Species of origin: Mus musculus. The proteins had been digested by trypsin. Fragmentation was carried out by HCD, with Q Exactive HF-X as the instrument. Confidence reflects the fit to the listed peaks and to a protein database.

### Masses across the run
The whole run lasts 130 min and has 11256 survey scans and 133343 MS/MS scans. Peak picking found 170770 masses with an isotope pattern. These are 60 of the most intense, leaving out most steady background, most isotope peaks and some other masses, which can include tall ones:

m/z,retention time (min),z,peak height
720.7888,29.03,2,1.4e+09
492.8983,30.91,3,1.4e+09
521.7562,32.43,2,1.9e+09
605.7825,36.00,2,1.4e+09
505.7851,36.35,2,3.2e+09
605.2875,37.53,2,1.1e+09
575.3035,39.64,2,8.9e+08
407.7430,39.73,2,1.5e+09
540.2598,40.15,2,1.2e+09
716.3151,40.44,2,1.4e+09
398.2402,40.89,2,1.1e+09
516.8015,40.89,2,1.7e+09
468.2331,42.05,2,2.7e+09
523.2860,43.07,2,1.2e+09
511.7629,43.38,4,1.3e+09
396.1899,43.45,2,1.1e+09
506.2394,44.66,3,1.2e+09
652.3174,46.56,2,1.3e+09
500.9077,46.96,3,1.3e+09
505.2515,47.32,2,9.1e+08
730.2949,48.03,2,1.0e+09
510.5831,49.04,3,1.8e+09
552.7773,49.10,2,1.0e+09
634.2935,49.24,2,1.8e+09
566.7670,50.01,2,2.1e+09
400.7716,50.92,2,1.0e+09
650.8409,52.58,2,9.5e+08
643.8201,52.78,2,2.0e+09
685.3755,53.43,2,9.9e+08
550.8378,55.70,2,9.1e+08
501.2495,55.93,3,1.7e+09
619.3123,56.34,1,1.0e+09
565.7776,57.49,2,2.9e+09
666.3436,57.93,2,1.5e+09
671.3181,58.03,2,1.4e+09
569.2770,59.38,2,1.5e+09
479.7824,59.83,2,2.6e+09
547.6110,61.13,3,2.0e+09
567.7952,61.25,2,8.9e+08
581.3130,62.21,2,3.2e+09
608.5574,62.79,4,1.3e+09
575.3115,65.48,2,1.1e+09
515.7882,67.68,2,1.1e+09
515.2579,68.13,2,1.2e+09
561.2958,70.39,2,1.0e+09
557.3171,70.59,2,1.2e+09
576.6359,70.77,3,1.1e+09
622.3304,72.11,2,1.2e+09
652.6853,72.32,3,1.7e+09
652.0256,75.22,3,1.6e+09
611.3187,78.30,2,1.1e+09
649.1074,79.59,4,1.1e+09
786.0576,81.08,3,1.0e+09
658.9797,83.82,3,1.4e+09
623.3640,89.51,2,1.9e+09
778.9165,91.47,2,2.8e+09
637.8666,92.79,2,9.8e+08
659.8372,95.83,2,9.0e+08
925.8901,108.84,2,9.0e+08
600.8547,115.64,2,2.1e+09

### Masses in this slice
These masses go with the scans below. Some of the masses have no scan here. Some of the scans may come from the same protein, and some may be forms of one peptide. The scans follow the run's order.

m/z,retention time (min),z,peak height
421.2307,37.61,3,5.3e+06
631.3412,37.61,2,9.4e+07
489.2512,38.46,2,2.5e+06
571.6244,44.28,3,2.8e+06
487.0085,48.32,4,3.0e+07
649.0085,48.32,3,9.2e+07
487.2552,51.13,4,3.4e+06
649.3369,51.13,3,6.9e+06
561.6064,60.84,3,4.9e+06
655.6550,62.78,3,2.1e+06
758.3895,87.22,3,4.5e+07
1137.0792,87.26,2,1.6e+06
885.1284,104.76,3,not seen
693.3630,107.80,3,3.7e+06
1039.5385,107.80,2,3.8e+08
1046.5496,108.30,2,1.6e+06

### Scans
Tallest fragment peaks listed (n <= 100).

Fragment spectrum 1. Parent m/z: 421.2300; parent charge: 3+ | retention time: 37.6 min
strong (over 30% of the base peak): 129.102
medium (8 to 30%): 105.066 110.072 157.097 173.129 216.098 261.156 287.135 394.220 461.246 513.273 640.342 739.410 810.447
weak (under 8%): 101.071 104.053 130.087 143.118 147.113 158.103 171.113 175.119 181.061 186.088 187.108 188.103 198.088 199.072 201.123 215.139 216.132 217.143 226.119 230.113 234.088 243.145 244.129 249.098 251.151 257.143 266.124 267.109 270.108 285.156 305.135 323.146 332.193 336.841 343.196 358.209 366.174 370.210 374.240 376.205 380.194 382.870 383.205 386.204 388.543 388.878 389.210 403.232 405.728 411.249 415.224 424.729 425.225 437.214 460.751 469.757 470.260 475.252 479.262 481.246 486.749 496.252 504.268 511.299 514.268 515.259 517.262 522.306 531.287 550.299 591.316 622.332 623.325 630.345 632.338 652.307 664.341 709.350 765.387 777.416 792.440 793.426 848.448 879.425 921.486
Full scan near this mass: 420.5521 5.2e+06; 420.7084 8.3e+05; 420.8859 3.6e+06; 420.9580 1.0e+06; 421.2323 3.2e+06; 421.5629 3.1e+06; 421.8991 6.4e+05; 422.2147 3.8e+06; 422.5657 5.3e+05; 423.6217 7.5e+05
Best match: SKVSDLTQAANK (fairly confident, 90%)
Peak labels: 147.11 y1 | 261.16 y2 | 332.19 y3 | 403.23 y4 | 531.29 y5 | 632.34 y6 | 216.13 b2 | 158.10 b3 2+ | 517.26 b5 | 630.35 b6 | 129.10 y1-H2O | 130.09 y1-NH3 | 243.15 y2-H2O | 244.13 y2-NH3 | 386.20 y4-NH3 | 514.27 y5-NH3 | 515.26 y10-NH3 2+ | 415.22 precursor-H2O 3+ | 101.07 immonium Q

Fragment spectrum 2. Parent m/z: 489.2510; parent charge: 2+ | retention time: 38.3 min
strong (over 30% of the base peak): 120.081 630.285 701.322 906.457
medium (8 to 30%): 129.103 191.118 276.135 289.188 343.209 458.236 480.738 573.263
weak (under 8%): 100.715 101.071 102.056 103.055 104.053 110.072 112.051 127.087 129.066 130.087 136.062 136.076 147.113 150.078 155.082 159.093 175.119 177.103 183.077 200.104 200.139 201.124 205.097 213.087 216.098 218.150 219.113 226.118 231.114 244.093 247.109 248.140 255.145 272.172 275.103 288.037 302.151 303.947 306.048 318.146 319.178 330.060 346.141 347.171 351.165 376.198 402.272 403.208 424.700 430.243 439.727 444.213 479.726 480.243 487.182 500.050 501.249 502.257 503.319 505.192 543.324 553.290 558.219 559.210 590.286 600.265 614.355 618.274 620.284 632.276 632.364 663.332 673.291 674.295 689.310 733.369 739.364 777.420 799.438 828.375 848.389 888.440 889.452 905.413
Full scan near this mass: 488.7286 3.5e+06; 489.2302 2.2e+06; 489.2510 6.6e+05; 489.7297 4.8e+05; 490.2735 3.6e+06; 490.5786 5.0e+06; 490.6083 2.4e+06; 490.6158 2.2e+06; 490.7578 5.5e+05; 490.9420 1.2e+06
Best match: AQ(-nh3)YETIAAK (leaning, 70%)
Peak labels: 147.11 y1 | 218.15 y2 | 289.19 y3 | 402.27 y4 | 503.32 y5 | 632.36 y6 | 906.46 y8 | 183.08 b2 | 346.14 b3 | 689.31 b6 | 129.10 y1-H2O | 130.09 y1-NH3 | 200.14 y2-H2O | 201.12 y2-NH3 | 614.36 y6-H2O | 777.42 y7-H2O | 888.44 y8-H2O | 558.22 b5-H2O | 155.08 a2 | 318.15 a3 | 480.24 precursor-H2O 2+ | 480.74 precursor-NH3 2+ | 102.06 immonium E | 136.08 immonium Y

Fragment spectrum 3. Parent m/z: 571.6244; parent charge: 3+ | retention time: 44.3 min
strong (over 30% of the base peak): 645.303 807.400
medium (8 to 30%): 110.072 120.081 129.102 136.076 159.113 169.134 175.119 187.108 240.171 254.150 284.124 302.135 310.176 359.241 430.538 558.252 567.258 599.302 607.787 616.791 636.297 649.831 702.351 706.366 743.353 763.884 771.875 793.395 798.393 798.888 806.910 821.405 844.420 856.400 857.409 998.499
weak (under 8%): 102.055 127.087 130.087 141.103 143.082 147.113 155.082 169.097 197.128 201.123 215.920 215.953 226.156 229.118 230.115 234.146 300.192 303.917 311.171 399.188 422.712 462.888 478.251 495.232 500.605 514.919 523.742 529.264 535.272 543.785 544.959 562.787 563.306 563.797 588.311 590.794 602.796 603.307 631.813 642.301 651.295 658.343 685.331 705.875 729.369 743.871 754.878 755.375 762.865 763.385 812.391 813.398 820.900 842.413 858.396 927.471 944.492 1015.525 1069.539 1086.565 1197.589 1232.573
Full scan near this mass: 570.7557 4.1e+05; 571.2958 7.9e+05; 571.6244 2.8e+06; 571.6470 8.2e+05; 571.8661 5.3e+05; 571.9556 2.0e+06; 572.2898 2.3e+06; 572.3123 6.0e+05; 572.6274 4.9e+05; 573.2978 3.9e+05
Best match: VSDLTQ(-nh3)AANKNNDALR (leaning, 75%)
Peak labels: 175.12 y1 | 359.24 y3 | 588.31 y5 | 702.35 y6 | 944.49 y8 | 1015.53 y9 | 1086.57 y10 | 543.79 y10 2+ | 1197.59 y11 | 599.30 y11 2+ | 649.83 y12 2+ | 706.37 y13 2+ | 763.88 y14 2+ | 807.40 y15 2+ | 187.11 b2 | 302.14 b3 | 685.33 y6-NH3 | 927.47 y8-NH3 | 998.50 y9-NH3 | 1069.54 y10-NH3 | 535.27 y10-NH3 2+ | 590.79 y11-NH3 2+ | 754.88 y14-H2O 2+ | 755.38 y14-NH3 2+ | 798.39 y15-H2O 2+ | 798.89 y15-NH3 2+ | 169.10 b2-H2O | 284.12 b3-H2O | 159.11 a2

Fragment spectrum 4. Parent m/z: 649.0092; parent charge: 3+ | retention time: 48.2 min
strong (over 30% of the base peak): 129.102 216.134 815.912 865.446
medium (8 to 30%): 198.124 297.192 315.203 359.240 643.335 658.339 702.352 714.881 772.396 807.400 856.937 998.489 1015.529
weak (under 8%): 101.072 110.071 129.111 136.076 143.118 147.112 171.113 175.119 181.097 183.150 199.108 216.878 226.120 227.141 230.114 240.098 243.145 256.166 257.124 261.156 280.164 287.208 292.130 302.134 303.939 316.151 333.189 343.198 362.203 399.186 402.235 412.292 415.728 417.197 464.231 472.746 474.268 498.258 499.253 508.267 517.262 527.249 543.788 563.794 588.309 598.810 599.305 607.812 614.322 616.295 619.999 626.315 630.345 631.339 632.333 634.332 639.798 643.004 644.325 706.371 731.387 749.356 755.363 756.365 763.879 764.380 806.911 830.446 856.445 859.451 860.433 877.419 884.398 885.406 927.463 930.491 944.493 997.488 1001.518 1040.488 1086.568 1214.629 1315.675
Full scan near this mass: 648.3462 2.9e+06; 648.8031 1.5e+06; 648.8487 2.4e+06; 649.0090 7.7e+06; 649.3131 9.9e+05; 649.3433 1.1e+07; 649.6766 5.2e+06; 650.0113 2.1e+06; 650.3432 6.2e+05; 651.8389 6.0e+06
Compared with scan 1, this peptide measures about 683.34 Da heavier. Recurring here: that scan's b2, b5 and b6. Moved by the same mass: scan 1's y1 to 830.45 (y7 here), y2 to 944.49 (y8 here), y3 to 1015.53 (y9 here), y4 to 1086.57 (y10 here), y5 to 1214.63 (y11 here).
Best match: SKVSDLTQAANKNNDALR (confident, 99%)
Peak labels: 175.12 y1 | 359.24 y3 | 474.27 y4 | 588.31 y5 | 702.35 y6 | 830.45 y7 | 415.73 y7 2+ | 944.49 y8 | 472.75 y8 2+ | 1015.53 y9 | 508.27 y9 2+ | 1086.57 y10 | 543.79 y10 2+ | 1214.63 y11 | 607.81 y11 2+ | 1315.68 y12 | 658.34 y12 2+ | 714.88 y13 2+ | 772.40 y14 2+ | 815.91 y15 2+ | 865.45 y16 2+ | 620.00 y17 3+ | 216.13 b2 | 315.20 b3 | 402.24 b4 | 517.26 b5 | 630.35 b6 | 731.39 b7 | 859.45 b8 | 930.49 b9 | 1001.52 b10 | 927.46 y8-NH3 | 464.23 y8-NH3 2+ | 598.81 y11-H2O 2+ | 599.31 y11-NH3 2+ | 706.37 y13-NH3 2+ | 763.88 y14-NH3 2+ | 806.91 y15-H2O 2+ | 807.40 y15-NH3 2+ | 856.45 y16-H2O 2+ | 856.94 y16-NH3 2+ | 198.12 b2-H2O | 199.11 b2-NH3 | 297.19 b3-H2O | 499.25 b5-H2O | 287.21 a3 | 643.00 precursor-H2O 3+ | 643.34 precursor-NH3 3+ | 230.11 int(TQ) | 243.15 int(NK) | 257.12 int(AAN) | 302.13 int(VSD) | 316.15 int(SDL) | 343.20 int(LTQ) | 417.20 int(SDLT) | 101.07 immonium Q | 764.38 y14-NH3 2+ iso1
Looks chimeric with: GLKLEETYTNK [z=2] - 147.11 y1 | 171.11 b2 | 261.16 y2 | 362.20 y3 | 412.29 b4 | 626.32 y5 | 884.40 y7 | 997.49 y8

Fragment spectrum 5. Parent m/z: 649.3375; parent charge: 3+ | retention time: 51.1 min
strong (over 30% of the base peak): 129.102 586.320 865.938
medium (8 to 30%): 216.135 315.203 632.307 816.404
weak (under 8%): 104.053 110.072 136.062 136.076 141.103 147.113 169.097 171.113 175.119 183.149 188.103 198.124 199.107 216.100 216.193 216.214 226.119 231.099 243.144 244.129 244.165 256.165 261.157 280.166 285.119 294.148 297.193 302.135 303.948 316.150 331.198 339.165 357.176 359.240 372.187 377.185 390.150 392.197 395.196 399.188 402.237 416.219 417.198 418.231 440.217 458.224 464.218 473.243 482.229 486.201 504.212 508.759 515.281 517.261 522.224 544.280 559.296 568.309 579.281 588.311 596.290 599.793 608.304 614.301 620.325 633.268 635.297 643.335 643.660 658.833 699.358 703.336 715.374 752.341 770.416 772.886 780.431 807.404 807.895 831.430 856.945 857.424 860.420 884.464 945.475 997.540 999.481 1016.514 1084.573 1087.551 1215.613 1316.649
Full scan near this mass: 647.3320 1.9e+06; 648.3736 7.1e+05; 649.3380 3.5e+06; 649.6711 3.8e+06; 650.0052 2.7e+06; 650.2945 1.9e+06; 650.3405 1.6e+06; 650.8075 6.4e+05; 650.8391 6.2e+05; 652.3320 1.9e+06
Compared with scan 4, the neutral mass is about 0.98 Da heavier. The peaks in common include scan 4's b2, b3, b4, b5, y1, y3 and y5. Moved by the same mass, divided by the ion's charge: scan 4's y6 to 703.34, y7 to 831.43, y7 2+ to 416.22, y8 to 945.48, y8 2+ to 473.24.
Best match: SKVSDLTQAANKN(deam)NDALR (fairly confident, 95%)
Peak labels: 175.12 y1 | 359.24 y3 | 588.31 y5 | 703.34 y6 | 831.43 y7 | 416.22 y7 2+ | 945.48 y8 | 473.24 y8 2+ | 1016.51 y9 | 508.76 y9 2+ | 1087.55 y10 | 544.28 y10 2+ | 1215.61 y11 | 608.30 y11 2+ | 1316.65 y12 | 658.83 y12 2+ | 715.37 y13 2+ | 772.89 y14 2+ | 816.40 y15 2+ | 865.94 y16 2+ | 620.33 y17 3+ | 216.14 b2 | 315.20 b3 | 402.24 b4 | 517.26 b5 | 999.48 y9-NH3 | 599.79 y11-NH3 2+ | 807.40 y15-H2O 2+ | 807.90 y15-NH3 2+ | 857.42 y16-NH3 2+ | 198.12 b2-H2O | 199.11 b2-NH3 | 297.19 b3-H2O | 643.34 precursor-H2O 3+ | 643.66 precursor-NH3 3+ | 302.14 int(VSD) | 316.15 int(SDL) | 372.19 int(TQAA) | 417.20 int(SDLT) | 458.22 int(DLTQ)

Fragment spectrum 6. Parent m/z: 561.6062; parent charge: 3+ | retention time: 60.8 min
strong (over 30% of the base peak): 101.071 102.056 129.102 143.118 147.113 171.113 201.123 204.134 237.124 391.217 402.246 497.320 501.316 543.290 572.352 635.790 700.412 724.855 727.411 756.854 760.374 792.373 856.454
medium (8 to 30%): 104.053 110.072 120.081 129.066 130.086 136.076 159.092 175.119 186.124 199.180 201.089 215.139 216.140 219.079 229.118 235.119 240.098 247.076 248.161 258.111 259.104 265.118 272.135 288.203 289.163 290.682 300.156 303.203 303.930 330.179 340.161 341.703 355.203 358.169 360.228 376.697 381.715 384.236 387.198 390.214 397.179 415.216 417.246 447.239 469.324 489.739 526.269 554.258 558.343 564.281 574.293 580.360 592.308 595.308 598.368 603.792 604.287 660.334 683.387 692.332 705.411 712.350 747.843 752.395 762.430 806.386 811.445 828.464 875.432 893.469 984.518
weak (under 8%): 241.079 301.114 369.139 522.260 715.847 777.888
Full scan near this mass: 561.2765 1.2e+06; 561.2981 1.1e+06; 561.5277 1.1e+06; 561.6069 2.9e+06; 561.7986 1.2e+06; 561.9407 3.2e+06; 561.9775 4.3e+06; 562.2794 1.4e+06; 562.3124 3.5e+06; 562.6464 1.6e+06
Best match: VAELYEEEM(ox)RELR (confident, 99%)
Peak labels: 175.12 y1 | 288.20 y2 | 417.25 y3 | 489.74 y7 2+ | 554.26 y8 2+ | 635.79 y9 2+ | 692.33 y10 2+ | 756.85 y11 2+ | 792.37 y12 2+ | 171.11 b2 | 300.16 b3 | 522.26 y8-CH4SO 2+ | 603.79 y9-CH4SO 2+ | 660.33 y10-CH4SO 2+ | 724.86 y11-CH4SO 2+ | 747.84 y11-H2O 2+ | 760.37 y12-CH4SO 2+ | 143.12 a2 | 102.06 immonium E | 104.05 immonium M | 136.08 immonium Y

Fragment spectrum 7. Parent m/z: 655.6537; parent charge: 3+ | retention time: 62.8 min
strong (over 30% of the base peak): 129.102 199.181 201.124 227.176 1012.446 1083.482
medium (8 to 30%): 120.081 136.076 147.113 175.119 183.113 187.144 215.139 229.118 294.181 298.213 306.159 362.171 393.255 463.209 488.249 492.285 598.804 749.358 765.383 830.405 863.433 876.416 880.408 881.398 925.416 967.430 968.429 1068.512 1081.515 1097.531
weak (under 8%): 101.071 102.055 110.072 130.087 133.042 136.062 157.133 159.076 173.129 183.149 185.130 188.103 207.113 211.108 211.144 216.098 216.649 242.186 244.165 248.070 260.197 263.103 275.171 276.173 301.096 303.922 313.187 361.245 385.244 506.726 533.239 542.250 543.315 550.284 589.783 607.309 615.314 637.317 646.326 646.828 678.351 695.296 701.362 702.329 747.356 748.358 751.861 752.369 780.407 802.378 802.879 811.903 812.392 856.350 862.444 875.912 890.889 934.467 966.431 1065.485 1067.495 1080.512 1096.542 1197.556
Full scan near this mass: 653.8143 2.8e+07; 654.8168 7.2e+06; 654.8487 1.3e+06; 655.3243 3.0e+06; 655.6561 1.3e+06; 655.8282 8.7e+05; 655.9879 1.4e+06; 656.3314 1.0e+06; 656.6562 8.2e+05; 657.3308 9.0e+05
Best match: GREPTRVAELYEEEMR (fairly confident, 90%)
Peak labels: 175.12 y1 | 306.16 y2 | 856.35 y6 | 811.90 y13 2+ | 876.42 y14 2+ | 701.36 b12 2+ | 830.41 b14 2+ | 802.88 y13-H2O 2+ | 102.06 immonium E | 136.08 immonium Y
Looks chimeric with: LLASC(cam)SADMTIK [z=2] - 147.11 y1 | 227.18 b2 | 260.20 y2 | 298.21 b3 | 361.25 y3 | 385.24 b4 | 492.29 y4 | 607.31 y5 | 678.35 y6 | 765.38 y7 | 925.42 y8 | 1012.45 y9 | 1083.48 y10

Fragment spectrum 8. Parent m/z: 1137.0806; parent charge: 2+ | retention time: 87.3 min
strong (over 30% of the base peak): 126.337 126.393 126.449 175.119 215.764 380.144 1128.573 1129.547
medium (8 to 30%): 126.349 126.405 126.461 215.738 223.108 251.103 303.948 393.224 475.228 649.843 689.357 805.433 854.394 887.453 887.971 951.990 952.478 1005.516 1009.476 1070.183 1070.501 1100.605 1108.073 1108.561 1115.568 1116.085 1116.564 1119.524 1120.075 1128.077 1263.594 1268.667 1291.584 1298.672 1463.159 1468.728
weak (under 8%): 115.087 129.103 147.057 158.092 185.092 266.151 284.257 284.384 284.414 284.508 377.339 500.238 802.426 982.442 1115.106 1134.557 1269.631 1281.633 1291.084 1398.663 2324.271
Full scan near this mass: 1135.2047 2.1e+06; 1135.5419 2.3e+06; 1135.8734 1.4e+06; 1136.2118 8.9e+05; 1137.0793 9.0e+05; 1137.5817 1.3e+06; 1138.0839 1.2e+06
Best match: LQEEIQLREEAENNLAAFR (fairly confident, 90%)
Peak labels: 175.12 y1 | 393.22 y3 | 805.43 y7 | 1005.52 y9 | 1134.56 y10 | 1263.59 y11 | 951.99 y16 2+ | 500.24 b4 | 1268.67 b10 | 1468.73 b12 | 158.09 y1-NH3 | 1128.08 precursor-H2O 2+ | 1128.57 precursor-NH3 2+

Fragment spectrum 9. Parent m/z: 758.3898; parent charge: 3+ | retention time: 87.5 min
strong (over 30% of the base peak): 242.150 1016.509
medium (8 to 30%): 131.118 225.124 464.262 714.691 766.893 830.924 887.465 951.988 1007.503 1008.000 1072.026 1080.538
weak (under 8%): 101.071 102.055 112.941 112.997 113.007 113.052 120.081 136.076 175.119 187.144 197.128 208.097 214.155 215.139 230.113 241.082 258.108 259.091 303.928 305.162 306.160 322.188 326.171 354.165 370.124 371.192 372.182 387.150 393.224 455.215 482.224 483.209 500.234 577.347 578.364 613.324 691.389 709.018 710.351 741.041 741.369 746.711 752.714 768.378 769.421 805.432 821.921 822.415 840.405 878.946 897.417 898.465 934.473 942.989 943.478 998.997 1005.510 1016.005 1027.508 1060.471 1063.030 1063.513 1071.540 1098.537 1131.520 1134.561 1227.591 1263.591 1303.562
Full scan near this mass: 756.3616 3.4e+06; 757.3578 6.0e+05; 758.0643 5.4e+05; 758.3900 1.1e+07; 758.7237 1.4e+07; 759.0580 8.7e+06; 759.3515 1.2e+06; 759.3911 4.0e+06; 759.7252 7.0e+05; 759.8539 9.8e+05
The same neutral mass as scan 8, at another charge and at about the same time. Shared peaks include scan 8's b4, y1, y3, y7, y9, y10, y11 and y16 2+.
Best match: LQEEIQLREEAENNLAAFR (confident, 99%)
Peak labels: 175.12 y1 | 322.19 y2 | 393.22 y3 | 464.26 y4 | 577.35 y5 | 691.39 y6 | 805.43 y7 | 934.47 y8 | 1005.51 y9 | 1134.56 y10 | 1263.59 y11 | 710.35 y12 2+ | 766.89 y13 2+ | 830.92 y14 2+ | 887.47 y15 2+ | 951.99 y16 2+ | 1016.51 y17 2+ | 1080.54 y18 2+ | 242.15 b2 | 371.19 b3 | 500.23 b4 | 613.32 b5 | 305.16 y2-NH3 | 821.92 y14-H2O 2+ | 822.42 y14-NH3 2+ | 878.95 y15-NH3 2+ | 942.99 y16-H2O 2+ | 943.48 y16-NH3 2+ | 1007.50 y17-H2O 2+ | 1008.00 y17-NH3 2+ | 1071.54 y18-H2O 2+ | 1072.03 y18-NH3 2+ | 225.12 b2-NH3 | 354.17 b3-NH3 | 482.22 b4-H2O | 483.21 b4-NH3 | 840.41 b14-NH3 2+ | 214.16 a2 | 752.71 precursor-NH3 3+ | 230.11 int(QE-CO) | 241.08 int(EE-H2O) | 258.11 int(QE) | 259.09 int(EE) | 387.15 int(QEE) | 101.07 immonium Q | 102.06 immonium E | 120.08 immonium F
Looks chimeric with: TLGDAYEFTVDMR [z=2] - 215.14 b2 | 306.16 y2 | 897.42 y7 | 1060.47 y8 | 1131.52 y9 | 1303.56 y11

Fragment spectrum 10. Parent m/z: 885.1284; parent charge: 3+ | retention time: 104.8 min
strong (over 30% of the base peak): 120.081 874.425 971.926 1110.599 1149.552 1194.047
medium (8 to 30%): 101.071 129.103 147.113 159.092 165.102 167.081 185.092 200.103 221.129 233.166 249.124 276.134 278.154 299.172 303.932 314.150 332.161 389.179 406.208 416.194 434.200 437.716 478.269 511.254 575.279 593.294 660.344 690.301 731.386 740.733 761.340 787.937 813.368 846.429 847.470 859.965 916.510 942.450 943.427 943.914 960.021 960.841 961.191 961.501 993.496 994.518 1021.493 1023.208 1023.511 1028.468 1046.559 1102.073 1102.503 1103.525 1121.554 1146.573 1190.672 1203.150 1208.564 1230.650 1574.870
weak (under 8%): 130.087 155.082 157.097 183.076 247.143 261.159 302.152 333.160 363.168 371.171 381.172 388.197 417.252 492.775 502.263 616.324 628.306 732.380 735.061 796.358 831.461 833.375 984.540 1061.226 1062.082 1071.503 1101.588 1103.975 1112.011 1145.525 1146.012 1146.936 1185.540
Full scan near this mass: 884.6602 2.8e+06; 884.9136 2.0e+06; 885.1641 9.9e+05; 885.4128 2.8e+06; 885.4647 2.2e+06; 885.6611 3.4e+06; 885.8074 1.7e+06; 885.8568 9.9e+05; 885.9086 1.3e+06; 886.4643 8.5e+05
Best match: TFGGAPGFSLGSPLSSPVFPR(me)AGFGTK (leaning, 80%)
Peak labels: 147.11 y1 | 847.47 y8 | 1190.67 y11 | 1574.87 y15 | 787.94 y15 2+ | 831.46 y16 2+ | 859.97 y17 2+ | 916.51 y18 2+ | 960.02 y19 2+ | 1062.08 y21 2+ | 1110.60 y22 2+ | 1203.15 y25 2+ | 249.12 b2 | 363.17 b4 | 434.20 b5 | 1101.59 b23 2+ | 129.10 y1-H2O | 130.09 y1-NH3 | 1102.07 y22-NH3 2+ | 416.19 b5-H2O | 221.13 a2 | 278.15 a3 | 406.21 a5 | 276.13 int(AGF) | 302.15 int(PGF) | 120.08 immonium F

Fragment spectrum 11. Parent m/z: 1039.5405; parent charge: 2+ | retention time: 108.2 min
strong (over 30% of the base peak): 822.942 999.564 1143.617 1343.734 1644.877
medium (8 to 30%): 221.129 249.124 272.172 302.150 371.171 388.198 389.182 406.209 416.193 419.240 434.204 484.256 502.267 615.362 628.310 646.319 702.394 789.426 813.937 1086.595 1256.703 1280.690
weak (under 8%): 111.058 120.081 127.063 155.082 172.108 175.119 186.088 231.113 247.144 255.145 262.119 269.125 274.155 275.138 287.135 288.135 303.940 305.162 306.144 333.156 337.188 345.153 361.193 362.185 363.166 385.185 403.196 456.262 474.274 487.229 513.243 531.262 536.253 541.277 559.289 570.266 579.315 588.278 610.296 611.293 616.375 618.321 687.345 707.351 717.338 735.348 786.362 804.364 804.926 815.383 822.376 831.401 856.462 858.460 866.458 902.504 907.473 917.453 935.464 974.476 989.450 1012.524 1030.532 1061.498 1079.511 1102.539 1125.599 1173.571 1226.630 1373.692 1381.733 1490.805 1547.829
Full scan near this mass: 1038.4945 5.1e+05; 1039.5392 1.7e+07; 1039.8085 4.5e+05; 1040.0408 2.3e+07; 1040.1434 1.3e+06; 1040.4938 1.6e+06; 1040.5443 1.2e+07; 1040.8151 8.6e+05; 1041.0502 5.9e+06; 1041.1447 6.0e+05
Best match: TFGGAPGFSLGSPLSSPVFPR (confident, 99%)
Peak labels: 175.12 y1 | 272.17 y2 | 419.24 y3 | 615.36 y5 | 702.39 y6 | 789.43 y7 | 902.50 y8 | 999.56 y9 | 1086.60 y10 | 1143.62 y11 | 1256.70 y12 | 1343.73 y13 | 1490.81 y14 | 1547.83 y15 | 1644.88 y16 | 822.94 y16 2+ | 858.46 y17 2+ | 249.12 b2 | 306.14 b3 | 363.17 b4 | 434.20 b5 | 531.26 b6 | 588.28 b7 | 735.35 b8 | 822.38 b9 | 935.46 b10 | 1079.51 b12 | 255.15 y2-NH3 | 1125.60 y11-H2O | 813.94 y16-H2O 2+ | 231.11 b2-H2O | 288.14 b3-H2O | 345.15 b4-H2O | 416.19 b5-H2O | 513.24 b6-H2O | 570.27 b7-H2O | 717.34 b8-H2O | 804.36 b9-H2O | 917.45 b10-H2O | 974.48 b11-H2O | 1061.50 b12-H2O | 221.13 a2 | 406.21 a5 | 707.35 a8 | 907.47 a10 | 1030.53 precursor-H2O 2+ | 155.08 int(PG) | 186.09 int(GGA) | 247.14 int(VF) | 262.12 int(FGG) | 302.15 int(PGF) | 333.16 int(FGGA) | 389.18 int(PGFS) | 502.27 int(PGFSL) | 559.29 int(PGFSLG) | 120.08 immonium F

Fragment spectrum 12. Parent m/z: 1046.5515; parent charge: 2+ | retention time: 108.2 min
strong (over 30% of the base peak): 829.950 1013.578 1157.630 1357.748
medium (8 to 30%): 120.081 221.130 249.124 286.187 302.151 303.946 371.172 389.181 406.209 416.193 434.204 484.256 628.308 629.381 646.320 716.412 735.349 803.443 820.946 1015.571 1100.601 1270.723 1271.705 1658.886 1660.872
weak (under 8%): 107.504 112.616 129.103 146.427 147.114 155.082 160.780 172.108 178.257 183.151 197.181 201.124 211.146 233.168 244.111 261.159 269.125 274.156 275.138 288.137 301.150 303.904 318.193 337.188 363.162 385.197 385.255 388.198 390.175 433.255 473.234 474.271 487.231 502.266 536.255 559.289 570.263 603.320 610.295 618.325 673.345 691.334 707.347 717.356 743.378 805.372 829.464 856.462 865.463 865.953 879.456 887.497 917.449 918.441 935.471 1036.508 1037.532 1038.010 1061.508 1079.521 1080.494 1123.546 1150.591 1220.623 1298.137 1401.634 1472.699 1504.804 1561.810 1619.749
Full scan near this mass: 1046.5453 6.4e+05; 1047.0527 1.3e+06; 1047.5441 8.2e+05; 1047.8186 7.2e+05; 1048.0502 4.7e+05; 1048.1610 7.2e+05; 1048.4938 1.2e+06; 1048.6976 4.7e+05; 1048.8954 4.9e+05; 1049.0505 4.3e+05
Compared with scan 11, this peptide measures about 14.02 Da heavier. Shared peaks include that scan's b2, b4, b5, b8, b10 and b12. Moved by the same mass: scan 11's y2 to 286.19, y3 to 433.26, y5 to 629.38, y6 to 716.41, y7 to 803.44.
Best match: TFGGAPGFSLGSPLSSPVFPR(me) (fairly confident, 90%)
Peak labels: 286.19 y2 | 433.26 y3 | 629.38 y5 | 716.41 y6 | 803.44 y7 | 1013.58 y9 | 1100.60 y10 | 1157.63 y11 | 1270.72 y12 | 1357.75 y13 | 1504.80 y14 | 1561.81 y15 | 1658.89 y16 | 829.95 y16 2+ | 865.46 y17 2+ | 249.12 b2 | 363.16 b4 | 434.20 b5 | 735.35 b8 | 935.47 b10 | 1079.52 b12 | 172.11 y1-NH3 | 820.95 y16-H2O 2+ | 856.46 y17-H2O 2+ | 288.14 b3-H2O | 416.19 b5-H2O | 570.26 b7-H2O | 917.45 b10-H2O | 1061.51 b12-H2O | 221.13 a2 | 406.21 a5 | 707.35 a8 | 1037.53 precursor-H2O 2+ | 155.08 int(PG) | 183.15 int(PL-CO) | 201.12 int(SL) | 211.15 int(PL) | 302.15 int(PGF) | 389.18 int(PGFS) | 502.27 int(PGFSL) | 559.29 int(PGFSLG) | 120.08 immonium F

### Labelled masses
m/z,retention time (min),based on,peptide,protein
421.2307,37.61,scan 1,SKVSDLTQAANK,Des
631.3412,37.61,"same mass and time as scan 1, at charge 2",SKVSDLTQAANK,Des
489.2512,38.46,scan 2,AQ(-nh3)YETIAAK (uncertain),"Des, if the peptide is right"
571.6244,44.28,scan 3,VSDLTQ(-nh3)AANKNNDALR (uncertain),"Des, if the peptide is right"
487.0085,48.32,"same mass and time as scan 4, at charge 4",SKVSDLTQAANKNNDALR,Des
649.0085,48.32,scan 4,SKVSDLTQAANKNNDALR,Des
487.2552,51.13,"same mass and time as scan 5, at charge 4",SKVSDLTQAANKN(deam)NDALR,Des
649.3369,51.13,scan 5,SKVSDLTQAANKN(deam)NDALR,Des
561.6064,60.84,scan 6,VAELYEEEM(ox)RELR,Des
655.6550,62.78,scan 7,GREPTRVAELYEEEMR,Des
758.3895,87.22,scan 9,LQEEIQLREEAENNLAAFR,Des
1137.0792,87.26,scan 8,LQEEIQLREEAENNLAAFR,Des
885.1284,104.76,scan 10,TFGGAPGFSLGSPLSSPVFPR(me)AGFGTK (uncertain),"Des, if the peptide is right"
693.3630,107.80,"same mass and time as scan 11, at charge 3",TFGGAPGFSLGSPLSSPVFPR,Des
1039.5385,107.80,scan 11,TFGGAPGFSLGSPLSSPVFPR,Des
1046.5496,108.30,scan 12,TFGGAPGFSLGSPLSSPVFPR(me),Des

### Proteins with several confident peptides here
- Scans 1, 4, 5, 6, 7, 8, 9, 11 and 12: 6 peptides of Desmin (Des, P31001). These scans cover residues 17-37, 144-162, 193-211 and 297-314 of its 469 residues. Scans 2, 3 and 10 may belong here too.